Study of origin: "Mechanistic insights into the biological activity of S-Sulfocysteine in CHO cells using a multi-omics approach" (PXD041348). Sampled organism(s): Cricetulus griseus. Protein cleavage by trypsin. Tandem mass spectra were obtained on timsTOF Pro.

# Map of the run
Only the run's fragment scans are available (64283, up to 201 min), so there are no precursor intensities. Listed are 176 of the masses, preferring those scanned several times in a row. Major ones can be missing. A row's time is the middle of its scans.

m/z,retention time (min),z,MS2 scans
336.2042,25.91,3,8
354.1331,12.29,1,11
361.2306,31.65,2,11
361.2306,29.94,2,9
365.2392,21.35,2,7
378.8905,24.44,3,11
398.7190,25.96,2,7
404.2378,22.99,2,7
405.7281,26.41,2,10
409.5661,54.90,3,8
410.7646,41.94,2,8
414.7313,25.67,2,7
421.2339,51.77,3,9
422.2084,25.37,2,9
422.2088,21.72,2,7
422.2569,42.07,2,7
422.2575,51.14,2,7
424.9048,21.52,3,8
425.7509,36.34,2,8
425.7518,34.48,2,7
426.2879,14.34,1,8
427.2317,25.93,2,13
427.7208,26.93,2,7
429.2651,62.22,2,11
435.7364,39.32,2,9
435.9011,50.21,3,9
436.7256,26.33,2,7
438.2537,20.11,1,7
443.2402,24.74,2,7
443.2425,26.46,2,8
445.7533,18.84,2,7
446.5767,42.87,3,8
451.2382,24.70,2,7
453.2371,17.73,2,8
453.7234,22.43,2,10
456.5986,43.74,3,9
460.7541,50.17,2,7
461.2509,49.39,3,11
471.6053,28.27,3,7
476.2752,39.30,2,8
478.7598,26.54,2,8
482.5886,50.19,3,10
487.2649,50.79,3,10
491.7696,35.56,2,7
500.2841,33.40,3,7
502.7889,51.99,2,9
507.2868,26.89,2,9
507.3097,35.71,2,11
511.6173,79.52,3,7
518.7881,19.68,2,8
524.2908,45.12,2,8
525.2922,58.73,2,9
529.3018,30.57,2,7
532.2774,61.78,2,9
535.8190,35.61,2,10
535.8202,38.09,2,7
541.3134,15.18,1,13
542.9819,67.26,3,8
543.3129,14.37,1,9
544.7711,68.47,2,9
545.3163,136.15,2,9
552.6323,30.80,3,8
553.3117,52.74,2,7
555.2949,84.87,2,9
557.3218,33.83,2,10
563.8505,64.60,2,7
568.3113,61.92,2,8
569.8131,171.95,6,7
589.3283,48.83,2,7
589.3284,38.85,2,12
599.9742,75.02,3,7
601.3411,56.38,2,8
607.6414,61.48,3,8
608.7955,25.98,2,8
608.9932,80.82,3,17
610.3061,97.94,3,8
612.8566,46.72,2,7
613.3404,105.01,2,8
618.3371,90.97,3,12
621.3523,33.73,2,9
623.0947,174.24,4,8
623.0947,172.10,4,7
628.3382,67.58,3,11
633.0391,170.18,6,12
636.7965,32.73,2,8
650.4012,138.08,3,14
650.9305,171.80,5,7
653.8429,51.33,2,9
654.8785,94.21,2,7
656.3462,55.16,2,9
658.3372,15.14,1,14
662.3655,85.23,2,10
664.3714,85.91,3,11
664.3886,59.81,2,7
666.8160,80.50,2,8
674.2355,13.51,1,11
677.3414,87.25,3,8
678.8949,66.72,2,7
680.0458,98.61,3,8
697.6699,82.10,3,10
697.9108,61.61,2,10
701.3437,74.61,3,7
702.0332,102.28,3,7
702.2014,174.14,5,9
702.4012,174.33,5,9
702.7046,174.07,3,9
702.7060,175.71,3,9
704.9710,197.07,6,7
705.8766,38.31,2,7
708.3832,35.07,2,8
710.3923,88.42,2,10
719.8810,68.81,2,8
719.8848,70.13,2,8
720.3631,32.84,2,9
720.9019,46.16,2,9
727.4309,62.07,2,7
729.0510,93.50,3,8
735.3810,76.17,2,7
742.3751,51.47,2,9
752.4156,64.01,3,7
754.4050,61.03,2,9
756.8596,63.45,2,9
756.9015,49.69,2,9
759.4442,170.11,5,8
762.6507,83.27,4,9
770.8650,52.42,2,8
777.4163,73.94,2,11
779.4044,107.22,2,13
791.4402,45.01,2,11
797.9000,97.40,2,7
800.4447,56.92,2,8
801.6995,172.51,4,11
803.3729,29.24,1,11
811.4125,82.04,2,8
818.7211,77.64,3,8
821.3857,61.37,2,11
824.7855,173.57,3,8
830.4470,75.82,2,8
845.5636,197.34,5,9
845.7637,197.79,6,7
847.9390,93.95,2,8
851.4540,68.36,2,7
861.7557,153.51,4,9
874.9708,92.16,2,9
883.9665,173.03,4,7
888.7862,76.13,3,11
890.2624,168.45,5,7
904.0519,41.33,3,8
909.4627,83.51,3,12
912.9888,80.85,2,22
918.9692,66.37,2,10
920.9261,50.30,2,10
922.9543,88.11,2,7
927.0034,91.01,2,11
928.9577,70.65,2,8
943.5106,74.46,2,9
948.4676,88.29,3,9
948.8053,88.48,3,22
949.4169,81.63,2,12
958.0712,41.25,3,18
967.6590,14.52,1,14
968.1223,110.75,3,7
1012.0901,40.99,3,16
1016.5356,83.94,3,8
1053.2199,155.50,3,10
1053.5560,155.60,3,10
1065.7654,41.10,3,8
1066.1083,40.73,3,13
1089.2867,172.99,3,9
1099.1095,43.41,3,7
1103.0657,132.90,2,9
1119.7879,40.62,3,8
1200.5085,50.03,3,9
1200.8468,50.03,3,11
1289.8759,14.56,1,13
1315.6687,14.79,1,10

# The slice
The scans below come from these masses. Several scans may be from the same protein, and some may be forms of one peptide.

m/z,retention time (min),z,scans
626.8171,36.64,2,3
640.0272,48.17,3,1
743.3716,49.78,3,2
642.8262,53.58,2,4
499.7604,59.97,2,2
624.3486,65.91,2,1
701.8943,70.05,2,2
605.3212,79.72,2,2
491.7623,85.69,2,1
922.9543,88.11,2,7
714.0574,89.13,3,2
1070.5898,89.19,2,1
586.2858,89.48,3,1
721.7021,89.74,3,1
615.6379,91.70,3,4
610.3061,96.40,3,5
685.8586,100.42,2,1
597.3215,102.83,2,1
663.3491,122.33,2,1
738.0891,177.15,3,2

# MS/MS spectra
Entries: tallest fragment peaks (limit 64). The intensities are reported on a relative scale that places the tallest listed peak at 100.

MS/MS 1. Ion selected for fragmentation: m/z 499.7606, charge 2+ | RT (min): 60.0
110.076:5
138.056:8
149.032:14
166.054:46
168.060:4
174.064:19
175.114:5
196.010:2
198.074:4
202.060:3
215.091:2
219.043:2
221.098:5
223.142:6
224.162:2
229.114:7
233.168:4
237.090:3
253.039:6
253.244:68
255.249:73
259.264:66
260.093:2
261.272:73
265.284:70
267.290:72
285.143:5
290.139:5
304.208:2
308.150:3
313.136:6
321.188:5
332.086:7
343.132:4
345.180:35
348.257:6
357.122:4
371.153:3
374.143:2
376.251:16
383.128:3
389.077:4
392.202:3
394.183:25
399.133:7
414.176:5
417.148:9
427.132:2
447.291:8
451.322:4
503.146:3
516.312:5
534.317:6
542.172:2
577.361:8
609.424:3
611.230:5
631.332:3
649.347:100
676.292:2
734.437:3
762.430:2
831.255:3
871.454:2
Proposed sequence: [+304.2071]-AASDIAM[+15.9949], 95% or [+304.2071]-AASDLAM[+15.9949], 5%
I/L variants: identical fragment masses.
Protein: 14-3-3 protein epsilon (LOC100753603, A0A8C2LRM9)
Fragment annotation for the leading candidate:
mz,ion
166.054,y1
237.090,y2
348.257,a1
376.251,b1
447.291,b2
516.312,b3-18
534.317,b3
631.332,b4-18
649.347,b4
734.437,a5
762.430,b5

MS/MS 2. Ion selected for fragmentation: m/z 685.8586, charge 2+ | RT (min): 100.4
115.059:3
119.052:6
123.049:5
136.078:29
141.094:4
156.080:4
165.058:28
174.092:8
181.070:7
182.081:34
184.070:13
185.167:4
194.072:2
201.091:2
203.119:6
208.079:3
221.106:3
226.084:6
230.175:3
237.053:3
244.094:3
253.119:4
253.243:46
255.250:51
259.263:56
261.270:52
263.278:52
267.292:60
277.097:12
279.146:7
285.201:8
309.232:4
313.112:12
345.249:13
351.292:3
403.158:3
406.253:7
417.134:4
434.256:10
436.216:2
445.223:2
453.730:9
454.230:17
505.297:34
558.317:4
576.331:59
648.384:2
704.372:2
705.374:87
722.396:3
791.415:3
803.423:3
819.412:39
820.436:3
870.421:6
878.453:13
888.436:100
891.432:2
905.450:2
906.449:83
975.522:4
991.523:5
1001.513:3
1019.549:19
Proposed sequence: [+304.2071]-EAAENSLVAY, 99%
Protein: 14-3-3 protein epsilon (LOC100753603, A0A8C2LRM9)
Fragment annotation:
mz,ion
136.078,immonium Y
182.081,y1
226.084,internal-EN-18
244.094,internal-EN
253.119,y2
434.256,b1
505.297,b2
558.317,b3-18
576.331,b3
705.374,b4
819.412,b5
878.453,a6
888.436,b6-18
906.449,b6
1001.513,b7-18
1019.549,b7

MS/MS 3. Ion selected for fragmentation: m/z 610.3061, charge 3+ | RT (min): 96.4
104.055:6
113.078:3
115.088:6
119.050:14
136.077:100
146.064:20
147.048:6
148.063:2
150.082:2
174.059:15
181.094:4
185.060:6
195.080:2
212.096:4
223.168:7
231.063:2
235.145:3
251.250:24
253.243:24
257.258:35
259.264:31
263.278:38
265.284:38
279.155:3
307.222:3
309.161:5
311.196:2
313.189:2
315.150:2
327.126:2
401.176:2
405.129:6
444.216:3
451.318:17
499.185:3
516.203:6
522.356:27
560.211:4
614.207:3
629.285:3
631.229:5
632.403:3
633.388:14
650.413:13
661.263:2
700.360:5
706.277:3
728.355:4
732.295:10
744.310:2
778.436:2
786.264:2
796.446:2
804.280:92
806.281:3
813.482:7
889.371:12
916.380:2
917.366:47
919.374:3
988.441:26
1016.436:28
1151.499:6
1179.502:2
Proposed sequence: [+42.0106]-MDDREDLVYQAK[+304.2071], 99%
Protein: 14-3-3 protein epsilon (LOC100753603, A0A8C2LRM9)
Fragment annotation:
mz,ion
104.055,immonium M
136.077,immonium Y
146.064,a1
174.059,b1
231.063,internal-DD
401.176,internal-DRE
451.318,y1
516.203,internal-DDRE
522.356,y2
560.211,b4
632.403,y3-18
633.388,y3-17
650.413,y3
786.264,b6-18
796.446,y4-17
804.280,b6
813.482,y4
889.371,a7
917.366,b7
988.441,a8
1016.436,b8
1151.499,a9
1179.502,b9

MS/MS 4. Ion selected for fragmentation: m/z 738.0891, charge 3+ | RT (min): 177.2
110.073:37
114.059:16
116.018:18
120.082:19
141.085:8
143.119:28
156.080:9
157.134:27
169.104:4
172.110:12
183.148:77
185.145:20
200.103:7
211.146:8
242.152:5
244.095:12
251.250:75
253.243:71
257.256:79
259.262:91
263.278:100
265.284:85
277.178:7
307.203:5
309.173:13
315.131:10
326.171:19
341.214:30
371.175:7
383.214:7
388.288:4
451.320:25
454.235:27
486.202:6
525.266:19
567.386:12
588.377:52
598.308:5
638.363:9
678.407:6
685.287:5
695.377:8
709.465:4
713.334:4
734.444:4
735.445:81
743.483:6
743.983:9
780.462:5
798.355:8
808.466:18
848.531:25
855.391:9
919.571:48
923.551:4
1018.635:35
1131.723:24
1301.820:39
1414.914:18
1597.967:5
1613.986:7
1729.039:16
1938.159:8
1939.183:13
Proposed sequence: [+42.0106]-AC[+57.0215]PLDQAIGLLVAIFHK[+304.2071], 99%
Protein: Protein S100-A4 (H671_1g1493, A0A061IQJ9)
Fragment annotation:
mz,ion
110.073,immonium H
120.082,immonium F
242.152,internal-AIG
315.131,internal-DQA
326.171,internal-PLD
371.175,internal-C[+57.0215]PL
451.320,y1
486.202,internal-C[+57.0215]PLD
525.266,internal-PLDQA
588.377,y2
735.445,y3
743.483,y11(2+)
743.983,y11(2+) iso1
798.355,b7
848.531,y4
919.571,y5
1018.635,y6
1131.723,y7
1301.820,y9
1414.914,y10
1613.986,y12
1729.039,y13
1939.183,y15

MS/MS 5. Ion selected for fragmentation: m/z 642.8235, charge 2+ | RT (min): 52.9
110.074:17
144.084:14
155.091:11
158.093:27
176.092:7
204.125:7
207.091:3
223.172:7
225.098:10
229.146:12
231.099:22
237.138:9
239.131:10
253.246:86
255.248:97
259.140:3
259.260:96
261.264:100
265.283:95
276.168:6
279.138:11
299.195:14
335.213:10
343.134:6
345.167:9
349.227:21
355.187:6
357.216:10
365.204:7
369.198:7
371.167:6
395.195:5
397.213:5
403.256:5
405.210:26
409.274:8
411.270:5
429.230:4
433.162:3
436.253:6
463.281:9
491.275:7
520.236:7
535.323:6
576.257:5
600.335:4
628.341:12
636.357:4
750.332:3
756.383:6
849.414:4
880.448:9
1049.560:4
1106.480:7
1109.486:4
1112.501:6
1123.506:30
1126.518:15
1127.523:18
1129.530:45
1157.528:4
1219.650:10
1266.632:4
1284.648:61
Proposed sequence: [+304.2071]-MVTEDETR, 75%
Protein: Large ribosomal subunit protein mL39 (Mrpl39, A0A9J7K8K4), if the peptide is right
Fragment annotation:
mz,ion
158.093,y1-17
259.140,y2-17
276.168,y2
405.210,y3
436.253,b1
520.236,y4
535.323,b2
750.332,y6
880.448,b5
1284.648,p

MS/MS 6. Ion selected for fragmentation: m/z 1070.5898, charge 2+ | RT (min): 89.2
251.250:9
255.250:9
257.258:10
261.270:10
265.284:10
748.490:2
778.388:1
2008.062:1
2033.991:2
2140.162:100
Proposed sequence: [+304.2071]-QTEDTVSTPEPSK[+304.2071]I, 60%
Protein: Large ribosomal subunit protein mL39 (Mrpl39, A0A9J7K8K4), if the peptide is right
Fragment annotation:
mz,ion
748.490,y4
778.388,b4
2140.162,p

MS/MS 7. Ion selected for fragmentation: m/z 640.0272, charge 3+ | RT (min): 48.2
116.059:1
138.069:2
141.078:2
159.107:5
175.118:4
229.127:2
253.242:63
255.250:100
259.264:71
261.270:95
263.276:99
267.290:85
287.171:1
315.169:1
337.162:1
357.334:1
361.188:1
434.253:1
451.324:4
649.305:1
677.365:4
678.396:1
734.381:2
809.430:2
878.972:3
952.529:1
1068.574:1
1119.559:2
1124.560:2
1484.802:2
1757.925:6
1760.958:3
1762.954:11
Proposed sequence: [+304.2071]-EENK[+304.2071]GGEDK[+304.2071], 90%
Protein: 14-3-3 protein epsilon (LOC100753603, A0A8C2LRM9)
Fragment annotation:
mz,ion
434.253,b1
451.324,y1
678.396,y7(2+)
734.381,b8(2+)
809.430,y5
1484.802,y8

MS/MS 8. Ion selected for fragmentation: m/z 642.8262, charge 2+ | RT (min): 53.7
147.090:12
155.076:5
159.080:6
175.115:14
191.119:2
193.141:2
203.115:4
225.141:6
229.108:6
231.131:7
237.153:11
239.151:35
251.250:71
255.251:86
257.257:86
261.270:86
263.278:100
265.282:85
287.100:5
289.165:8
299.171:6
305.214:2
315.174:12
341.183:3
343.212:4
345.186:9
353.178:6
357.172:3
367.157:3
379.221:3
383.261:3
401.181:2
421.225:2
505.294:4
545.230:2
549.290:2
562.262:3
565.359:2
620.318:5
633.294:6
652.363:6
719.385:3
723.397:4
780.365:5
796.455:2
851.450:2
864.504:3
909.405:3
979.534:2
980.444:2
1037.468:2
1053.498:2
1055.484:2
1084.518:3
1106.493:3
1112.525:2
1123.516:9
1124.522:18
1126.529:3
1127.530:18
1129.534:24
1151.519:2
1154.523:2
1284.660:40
Proposed sequence: [+304.2071]-AEFATGNDR, 70%
Protein: 14-3-3 protein epsilon (LOC100753603, A0A8C2LRM9), if the peptide is right
Fragment annotation:
mz,ion
305.214,intact tag
505.294,b2
545.230,y5-17
562.262,y5
633.294,y6
652.363,b3
723.397,b4
780.365,y7
909.405,y8

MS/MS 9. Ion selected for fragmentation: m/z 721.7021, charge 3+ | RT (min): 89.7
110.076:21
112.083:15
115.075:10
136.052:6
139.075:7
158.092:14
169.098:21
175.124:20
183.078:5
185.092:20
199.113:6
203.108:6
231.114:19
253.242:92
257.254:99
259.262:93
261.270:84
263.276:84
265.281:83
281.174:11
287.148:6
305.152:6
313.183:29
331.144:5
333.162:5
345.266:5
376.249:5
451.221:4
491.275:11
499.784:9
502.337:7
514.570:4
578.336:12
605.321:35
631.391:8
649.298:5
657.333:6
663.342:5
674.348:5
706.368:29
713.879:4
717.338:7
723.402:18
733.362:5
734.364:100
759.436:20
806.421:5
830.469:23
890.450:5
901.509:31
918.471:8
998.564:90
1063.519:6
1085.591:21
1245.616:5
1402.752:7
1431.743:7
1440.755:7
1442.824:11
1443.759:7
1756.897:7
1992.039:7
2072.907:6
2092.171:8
Proposed sequence: [+304.2071]-ADNEPSC[+57.0215]SPAAQELLTR, 90%
Protein: Protein TANC2 (Tanc1, G3H8L1)
Fragment annotation:
mz,ion
158.092,y1-17
376.249,b1
491.275,b2
499.784,y9(2+)
502.337,y4
605.321,b3
706.368,a4
717.338,b4-17
734.364,b4
759.436,y6
830.469,y7
901.509,y8
998.564,y9
1085.591,y10
1245.616,y11

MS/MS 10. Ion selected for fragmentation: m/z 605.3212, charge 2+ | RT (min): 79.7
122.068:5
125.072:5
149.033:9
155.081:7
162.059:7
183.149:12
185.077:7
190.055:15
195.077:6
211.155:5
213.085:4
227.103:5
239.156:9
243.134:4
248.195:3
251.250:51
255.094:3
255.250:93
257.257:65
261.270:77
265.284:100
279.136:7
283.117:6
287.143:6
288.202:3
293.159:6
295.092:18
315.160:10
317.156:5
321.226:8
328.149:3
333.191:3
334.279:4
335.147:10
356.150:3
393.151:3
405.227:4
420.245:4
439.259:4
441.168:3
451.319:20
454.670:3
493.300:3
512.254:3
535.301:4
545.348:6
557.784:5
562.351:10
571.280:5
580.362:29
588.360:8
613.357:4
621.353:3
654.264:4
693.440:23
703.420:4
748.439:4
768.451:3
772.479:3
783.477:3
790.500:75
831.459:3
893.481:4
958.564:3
Proposed sequence: [+42.0106]-M[+15.9949]ETPLEK[+304.2071], 99%
Protein: Protein S100-A4 (H671_1g1493, A0A061IQJ9)
Fragment annotation:
mz,ion
162.059,a1
190.055,b1
328.149,internal-ETP
451.319,y1
562.351,y2-18
580.362,y2
693.440,y3
772.479,y4-18
790.500,y4

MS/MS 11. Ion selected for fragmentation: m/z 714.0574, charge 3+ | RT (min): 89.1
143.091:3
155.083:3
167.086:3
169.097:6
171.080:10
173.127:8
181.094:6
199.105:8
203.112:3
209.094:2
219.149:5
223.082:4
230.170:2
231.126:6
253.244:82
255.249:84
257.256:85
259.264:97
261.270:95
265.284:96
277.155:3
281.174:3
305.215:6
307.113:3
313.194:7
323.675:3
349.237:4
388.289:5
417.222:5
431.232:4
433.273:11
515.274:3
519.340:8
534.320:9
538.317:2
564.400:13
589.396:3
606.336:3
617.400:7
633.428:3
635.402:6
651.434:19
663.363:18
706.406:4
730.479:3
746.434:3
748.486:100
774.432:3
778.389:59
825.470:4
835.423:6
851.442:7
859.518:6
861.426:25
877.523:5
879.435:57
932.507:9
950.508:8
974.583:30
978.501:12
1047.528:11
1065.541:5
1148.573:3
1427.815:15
Proposed sequence: [+304.2071]-QTEDTVSTPEPSK[+304.2071]I, 99%
Protein: Large ribosomal subunit protein mL39 (Mrpl39, A0A9J7K8K4)
Fragment annotation:
mz,ion
305.215,intact tag
433.273,b1
534.320,b2
538.317,y7(2+)
564.400,y2
633.428,y3-18
651.434,y3
663.363,b3
730.479,y4-18
746.434,internal-EPSK[+304.2071]
748.486,y4
778.389,b4
851.442,a5
859.518,y5-18
861.426,b5-18
877.523,y5
879.435,b5
950.508,a6
974.583,y6
978.501,b6
1047.528,b7-18
1065.541,b7
1148.573,b8-18

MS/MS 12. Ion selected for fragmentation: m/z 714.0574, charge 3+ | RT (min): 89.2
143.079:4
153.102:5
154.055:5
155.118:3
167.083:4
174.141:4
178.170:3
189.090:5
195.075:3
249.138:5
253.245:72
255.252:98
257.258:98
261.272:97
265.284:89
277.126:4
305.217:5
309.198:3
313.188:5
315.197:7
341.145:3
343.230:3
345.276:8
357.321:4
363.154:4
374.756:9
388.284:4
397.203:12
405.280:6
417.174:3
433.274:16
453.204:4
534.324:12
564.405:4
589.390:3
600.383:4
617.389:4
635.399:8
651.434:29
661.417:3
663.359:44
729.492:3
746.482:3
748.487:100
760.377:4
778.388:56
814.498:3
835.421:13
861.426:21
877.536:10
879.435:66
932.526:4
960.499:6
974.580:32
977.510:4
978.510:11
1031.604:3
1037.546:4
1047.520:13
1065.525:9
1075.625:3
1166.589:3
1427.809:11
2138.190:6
The same precursor as scan 11 and at about the same time. Recurring here: scan 11's b5, b6, b7, y2, y3, y4, y5 and y6.
Proposed sequence: [+304.2071]-QTEDTVSTPEPSK[+304.2071]I, 99%
Protein: Large ribosomal subunit protein mL39 (Mrpl39, A0A9J7K8K4)
Fragment annotation:
mz,ion
405.280,a1
433.274,b1
534.324,b2
564.405,y2
617.389,internal-PSK[+304.2071]
651.434,y3
663.359,b3
748.487,y4
760.377,b4-18
778.388,b4
861.426,b5-18
877.536,y5
879.435,b5
960.499,b6-18
974.580,y6
978.510,b6
1037.546,a7
1047.520,b7-18
1065.525,b7
1075.625,y7
1166.589,b8

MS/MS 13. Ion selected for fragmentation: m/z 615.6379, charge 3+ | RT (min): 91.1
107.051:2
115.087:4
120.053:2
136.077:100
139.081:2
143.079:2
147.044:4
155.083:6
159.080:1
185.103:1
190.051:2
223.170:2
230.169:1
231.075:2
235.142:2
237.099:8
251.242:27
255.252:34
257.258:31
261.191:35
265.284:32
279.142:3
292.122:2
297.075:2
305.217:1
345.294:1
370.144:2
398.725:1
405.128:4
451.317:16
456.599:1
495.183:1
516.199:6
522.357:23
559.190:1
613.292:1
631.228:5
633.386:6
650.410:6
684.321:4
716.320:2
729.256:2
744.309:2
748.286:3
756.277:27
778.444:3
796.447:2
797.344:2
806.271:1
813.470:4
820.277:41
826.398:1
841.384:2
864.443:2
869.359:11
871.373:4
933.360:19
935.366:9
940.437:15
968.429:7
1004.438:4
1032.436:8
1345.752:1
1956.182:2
Against scan 3, this peptide measures about 16.00 Da heavier. Recurring here: that scan's y1, y2, y3 and y4. Moved by the same mass: that scan's b1 to 190.051, b6 to 820.277, b7 to 933.360, b8 to 1032.436.
Proposed sequence: [+42.0106]-M[+15.9949]DDREDLVYQAK[+304.2071], 99%
Protein: 14-3-3 protein epsilon (LOC100753603, A0A8C2LRM9)
Fragment annotation:
mz,ion
136.077,immonium Y
190.051,b1
398.725,y4-17(2+)
451.317,y1
516.199,internal-DDRE
522.357,y2
559.190,b4-17
633.386,y3-17
650.410,y3
756.277,b6-64
796.447,y4-17
813.470,y4
820.277,b6
869.359,b7-64
933.360,b7
968.429,b8-64
1004.438,a8
1032.436,b8

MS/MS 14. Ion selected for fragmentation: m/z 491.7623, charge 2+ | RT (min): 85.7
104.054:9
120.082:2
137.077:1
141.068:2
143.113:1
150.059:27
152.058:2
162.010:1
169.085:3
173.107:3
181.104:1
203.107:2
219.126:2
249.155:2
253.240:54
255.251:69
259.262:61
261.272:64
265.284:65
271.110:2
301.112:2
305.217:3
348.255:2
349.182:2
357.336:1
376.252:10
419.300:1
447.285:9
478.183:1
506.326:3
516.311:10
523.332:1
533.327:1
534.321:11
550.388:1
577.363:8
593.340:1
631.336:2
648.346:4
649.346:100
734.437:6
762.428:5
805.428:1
Against scan 1, the neutral mass is about 16.00 Da lighter. Recurring here: that scan's b1, b2, b3, b4 and b5. Moved by the same mass: scan 1's y1 to 150.059.
Proposed sequence: [+304.2071]-AASDIAM, 90% or [+304.2071]-AASDLAM, 5%
I/L variants: identical fragment masses.
Protein: 14-3-3 protein epsilon (LOC100753603, A0A8C2LRM9)
Fragment annotation for the leading candidate:
mz,ion
104.054,immonium M
150.059,y1
348.255,a1
376.252,b1
419.300,a2
447.285,b2
506.326,a3
516.311,b3-18
534.321,b3
631.336,b4-18
649.346,b4
734.437,a5
762.428,b5

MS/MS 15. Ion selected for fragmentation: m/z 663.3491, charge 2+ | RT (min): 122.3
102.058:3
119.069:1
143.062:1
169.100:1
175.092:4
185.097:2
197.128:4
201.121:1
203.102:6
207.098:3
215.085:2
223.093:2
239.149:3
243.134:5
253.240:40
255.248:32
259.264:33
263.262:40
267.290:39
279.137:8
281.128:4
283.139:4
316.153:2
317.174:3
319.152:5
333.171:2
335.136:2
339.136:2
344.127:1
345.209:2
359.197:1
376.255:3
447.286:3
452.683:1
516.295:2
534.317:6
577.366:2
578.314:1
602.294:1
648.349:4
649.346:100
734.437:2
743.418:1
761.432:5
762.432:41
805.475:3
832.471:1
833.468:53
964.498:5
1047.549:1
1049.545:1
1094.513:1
Relative to scan 14, the neutral mass is about 343.17 Da heavier. The peaks in common include that scan's b1, b2, b3, b4 and b5.
Proposed sequence: [+304.2071]-AASDIAMTEL, 99%
Protein: 14-3-3 protein epsilon (LOC100753603, A0A8C2LRM9)
Fragment annotation:
mz,ion
243.134,y2-18
376.255,b1
447.286,b2
534.317,b3
649.346,b4
734.437,a5
762.432,b5
805.475,a6
833.468,b6
964.498,b7
1047.549,b8-18

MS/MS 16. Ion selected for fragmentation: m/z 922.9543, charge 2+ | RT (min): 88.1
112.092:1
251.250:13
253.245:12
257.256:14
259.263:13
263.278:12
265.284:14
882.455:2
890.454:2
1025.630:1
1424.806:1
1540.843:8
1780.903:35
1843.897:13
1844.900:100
Proposed sequence: [+42.0106]-M[+15.9949]DDREDLVYQAK[+304.2071], 60%
Protein: 14-3-3 protein epsilon (LOC100753603, A0A8C2LRM9), if the peptide is right
Fragment annotation:
mz,ion
1025.630,y6
1540.843,y10
1844.900,p

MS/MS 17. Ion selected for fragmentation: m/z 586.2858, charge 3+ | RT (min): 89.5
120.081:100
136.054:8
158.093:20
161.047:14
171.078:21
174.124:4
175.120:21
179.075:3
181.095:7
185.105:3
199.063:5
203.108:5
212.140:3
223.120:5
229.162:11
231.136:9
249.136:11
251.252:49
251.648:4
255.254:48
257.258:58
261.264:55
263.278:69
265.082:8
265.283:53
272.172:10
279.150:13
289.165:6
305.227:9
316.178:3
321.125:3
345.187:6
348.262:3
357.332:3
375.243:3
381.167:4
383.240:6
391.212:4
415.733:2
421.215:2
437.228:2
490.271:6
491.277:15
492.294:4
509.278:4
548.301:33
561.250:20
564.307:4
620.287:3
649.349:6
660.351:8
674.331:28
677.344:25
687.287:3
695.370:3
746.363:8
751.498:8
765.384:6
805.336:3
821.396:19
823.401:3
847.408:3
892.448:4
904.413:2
Proposed sequence: [+304.2071]-ADGESTAFLC[+57.0215]EPR, 99%
Protein: Protein TANC2 (Tanc1, G3H8L1)
Fragment annotation:
mz,ion
120.081,immonium F
158.093,y1-17
175.120,y1
272.172,y2
348.262,a1
491.277,b2
548.301,b3
561.250,y4
649.349,a4
674.331,y5
677.344,b4
746.363,b5-18
821.396,y6
847.408,b6-18
892.448,y7

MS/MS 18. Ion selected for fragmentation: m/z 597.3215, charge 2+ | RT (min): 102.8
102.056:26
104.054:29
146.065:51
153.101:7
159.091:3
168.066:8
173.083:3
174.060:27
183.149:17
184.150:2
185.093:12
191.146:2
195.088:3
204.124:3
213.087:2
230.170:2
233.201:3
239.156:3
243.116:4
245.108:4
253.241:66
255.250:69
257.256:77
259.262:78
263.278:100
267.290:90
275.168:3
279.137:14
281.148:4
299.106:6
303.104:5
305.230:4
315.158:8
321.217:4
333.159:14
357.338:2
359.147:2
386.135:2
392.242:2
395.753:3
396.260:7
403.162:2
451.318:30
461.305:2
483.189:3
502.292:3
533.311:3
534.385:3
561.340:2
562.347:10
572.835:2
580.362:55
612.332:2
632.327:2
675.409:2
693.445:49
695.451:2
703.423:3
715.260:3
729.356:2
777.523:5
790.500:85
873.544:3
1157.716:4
Compared with scan 10, this peptide measures about 16.00 Da lighter. The peaks in common include scan 10's y1, y2, y3 and y4. Shifted by that mass: scan 10's b1 to 174.060.
Proposed sequence: [+42.0106]-METPLEK[+304.2071], 99%
Protein: Protein S100-A4 (H671_1g1493, A0A061IQJ9)
Fragment annotation:
mz,ion
102.056,immonium E
104.054,immonium M
146.065,a1
174.060,b1
303.104,b2
386.135,b3-18
395.753,y4(2+)
451.318,y1
483.189,b4-18
562.347,y2-18
580.362,y2
693.445,y3
790.500,y4
873.544,y5-18

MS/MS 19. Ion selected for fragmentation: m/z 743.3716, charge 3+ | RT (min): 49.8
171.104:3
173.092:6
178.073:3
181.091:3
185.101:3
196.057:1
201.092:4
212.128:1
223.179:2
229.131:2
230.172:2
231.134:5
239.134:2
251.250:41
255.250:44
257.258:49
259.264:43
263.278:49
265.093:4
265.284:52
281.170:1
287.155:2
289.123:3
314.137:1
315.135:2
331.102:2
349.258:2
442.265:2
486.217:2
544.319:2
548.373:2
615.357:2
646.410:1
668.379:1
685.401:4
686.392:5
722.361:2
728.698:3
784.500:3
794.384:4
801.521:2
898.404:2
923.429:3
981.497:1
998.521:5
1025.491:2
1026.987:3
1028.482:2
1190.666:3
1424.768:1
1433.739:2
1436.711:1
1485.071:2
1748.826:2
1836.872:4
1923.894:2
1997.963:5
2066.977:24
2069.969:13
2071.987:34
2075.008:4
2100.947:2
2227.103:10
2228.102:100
Proposed sequence: [+304.2071]-SSAEDEDC[+57.0215]QTPRPK[+304.2071], 90%
Protein: La-related protein 7 (Larp7, A0A061IM88)
Fragment annotation:
mz,ion
548.373,y2
784.500,y4-17
794.384,b5
801.521,y4
923.429,b6
1190.666,y7
1836.872,y13
2228.102,p

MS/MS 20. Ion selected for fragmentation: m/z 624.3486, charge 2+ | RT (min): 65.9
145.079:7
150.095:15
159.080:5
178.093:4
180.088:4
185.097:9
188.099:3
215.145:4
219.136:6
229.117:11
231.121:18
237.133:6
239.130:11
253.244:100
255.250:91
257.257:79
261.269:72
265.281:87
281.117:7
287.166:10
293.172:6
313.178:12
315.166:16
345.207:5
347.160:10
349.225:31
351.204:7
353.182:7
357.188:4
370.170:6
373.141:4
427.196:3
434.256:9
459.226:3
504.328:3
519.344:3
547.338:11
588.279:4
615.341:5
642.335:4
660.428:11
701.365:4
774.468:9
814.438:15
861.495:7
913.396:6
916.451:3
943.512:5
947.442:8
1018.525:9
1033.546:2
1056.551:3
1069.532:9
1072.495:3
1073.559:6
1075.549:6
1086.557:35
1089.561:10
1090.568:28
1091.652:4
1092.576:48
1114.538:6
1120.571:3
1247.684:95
Proposed sequence: [+304.2071]-EILNSPDR, 75%
Protein: 14-3-3 protein epsilon (LOC100753603, A0A8C2LRM9), if the peptide is right
Fragment annotation:
mz,ion
370.170,y3-17
434.256,b1
519.344,a2
547.338,b2
588.279,y5
615.341,p-18(2+)
660.428,b3
701.365,y6
774.468,b4
814.438,y7
861.495,b5
1056.551,b7-17
1073.559,b7
1247.684,p

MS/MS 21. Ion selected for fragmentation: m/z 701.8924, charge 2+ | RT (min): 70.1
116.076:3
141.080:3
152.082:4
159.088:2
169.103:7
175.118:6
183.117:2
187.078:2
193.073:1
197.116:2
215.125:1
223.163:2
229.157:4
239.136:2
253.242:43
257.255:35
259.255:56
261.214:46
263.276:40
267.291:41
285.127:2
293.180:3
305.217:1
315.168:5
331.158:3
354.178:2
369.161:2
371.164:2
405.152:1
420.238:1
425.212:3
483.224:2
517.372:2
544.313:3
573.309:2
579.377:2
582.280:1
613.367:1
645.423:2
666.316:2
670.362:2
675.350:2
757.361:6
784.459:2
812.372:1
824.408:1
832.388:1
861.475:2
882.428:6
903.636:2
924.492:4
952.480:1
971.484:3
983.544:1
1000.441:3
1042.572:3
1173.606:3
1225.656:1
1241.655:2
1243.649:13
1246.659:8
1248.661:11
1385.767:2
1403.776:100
Proposed sequence: [+304.2071]-DEAGFQK[+304.2071], 90%
Protein: Protein S100-A4 (H671_1g1493, A0A061IQJ9)
Fragment annotation:
mz,ion
420.238,b1
579.377,y2
824.408,b5
983.544,y6

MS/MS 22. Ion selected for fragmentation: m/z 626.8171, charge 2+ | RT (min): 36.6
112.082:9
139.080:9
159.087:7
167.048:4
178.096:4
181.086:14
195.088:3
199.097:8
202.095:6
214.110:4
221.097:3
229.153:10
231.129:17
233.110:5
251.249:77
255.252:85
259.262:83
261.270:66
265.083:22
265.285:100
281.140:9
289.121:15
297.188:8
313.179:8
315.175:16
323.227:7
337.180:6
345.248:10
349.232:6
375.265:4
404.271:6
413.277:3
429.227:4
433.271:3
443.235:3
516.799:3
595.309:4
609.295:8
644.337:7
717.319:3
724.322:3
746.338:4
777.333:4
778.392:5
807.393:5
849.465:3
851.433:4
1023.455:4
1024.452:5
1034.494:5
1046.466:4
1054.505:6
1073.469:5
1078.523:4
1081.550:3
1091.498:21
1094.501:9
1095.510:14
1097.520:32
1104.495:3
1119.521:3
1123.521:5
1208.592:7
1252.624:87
Proposed sequence: [+304.2071]-SGC[+57.0215]PTVGDR, 90%
Protein: Alpha-1,6-mannosylglycoprotein 6-beta-N-acetylglucosaminyltransferase A (MGAT5, P97259)
Fragment annotation:
mz,ion
609.295,b3
644.337,y6
807.393,b5
1078.523,b8
1252.624,p

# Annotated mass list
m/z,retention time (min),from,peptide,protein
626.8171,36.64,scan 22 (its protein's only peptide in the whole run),[+304.2071]-SGC[+57.0215]PTVGDR,MGAT5 (rests on one peptide)
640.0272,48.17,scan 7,[+304.2071]-EENK[+304.2071]GGEDK[+304.2071],14-3-3 protein epsilon (A0A8C2LRM9)
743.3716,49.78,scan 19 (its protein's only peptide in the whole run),[+304.2071]-SSAEDEDC[+57.0215]QTPRPK[+304.2071],Larp7 (rests on one peptide)
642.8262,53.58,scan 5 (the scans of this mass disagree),[+304.2071]-MVTEDETR (uncertain),"Mrpl39, if the peptide is right"
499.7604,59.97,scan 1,[+304.2071]-AASDIAM[+15.9949],14-3-3 protein epsilon (A0A8C2LRM9)
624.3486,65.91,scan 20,[+304.2071]-EILNSPDR (uncertain),"14-3-3 protein epsilon (A0A8C2LRM9), if the peptide is right"
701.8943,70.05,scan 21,[+304.2071]-DEAGFQK[+304.2071],Protein S100-A4 (A0A061IQJ9)
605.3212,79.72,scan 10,[+42.0106]-M[+15.9949]ETPLEK[+304.2071],Protein S100-A4 (A0A061IQJ9)
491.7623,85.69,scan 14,[+304.2071]-AASDIAM,14-3-3 protein epsilon (A0A8C2LRM9)
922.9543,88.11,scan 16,[+42.0106]-M[+15.9949]DDREDLVYQAK[+304.2071] (uncertain),"14-3-3 protein epsilon (A0A8C2LRM9), if the peptide is right"
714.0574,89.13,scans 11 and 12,[+304.2071]-QTEDTVSTPEPSK[+304.2071]I,Mrpl39
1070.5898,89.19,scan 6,[+304.2071]-QTEDTVSTPEPSK[+304.2071]I (uncertain),"Mrpl39, if the peptide is right"
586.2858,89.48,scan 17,[+304.2071]-ADGESTAFLC[+57.0215]EPR,Tanc1
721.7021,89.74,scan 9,[+304.2071]-ADNEPSC[+57.0215]SPAAQELLTR,Tanc1
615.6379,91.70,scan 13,[+42.0106]-M[+15.9949]DDREDLVYQAK[+304.2071],14-3-3 protein epsilon (A0A8C2LRM9)
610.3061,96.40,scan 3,[+42.0106]-MDDREDLVYQAK[+304.2071],14-3-3 protein epsilon (A0A8C2LRM9)
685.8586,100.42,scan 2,[+304.2071]-EAAENSLVAY,14-3-3 protein epsilon (A0A8C2LRM9)
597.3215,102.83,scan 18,[+42.0106]-METPLEK[+304.2071],Protein S100-A4 (A0A061IQJ9)
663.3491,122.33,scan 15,[+304.2071]-AASDIAMTEL,14-3-3 protein epsilon (A0A8C2LRM9)
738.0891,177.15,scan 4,[+42.0106]-AC[+57.0215]PLDQAIGLLVAIFHK[+304.2071],Protein S100-A4 (A0A061IQJ9)

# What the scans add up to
- Scans 1, 2, 3, 7, 13, 14 and 15: 5 peptides of 14-3-3 protein epsilon (LOC100753603, A0A8C2LRM9). These scans cover residues 1-12, 70-78, 143-152 and 154-163 of its 255 residues. Scans 8, 16 and 20 may belong here too.
- Scans 4, 10, 18 and 21: 3 peptides of Protein S100-A4 (H671_1g1493, A0A061IQJ9). These scans cover residues 51-57, 106-112 and 161-177 of its 248 residues.
- Scans 9 and 17: 2 peptides of Protein TANC2 (Tanc1, G3H8L1). These scans cover residues 124-140 and 824-836 of its 1858 residues.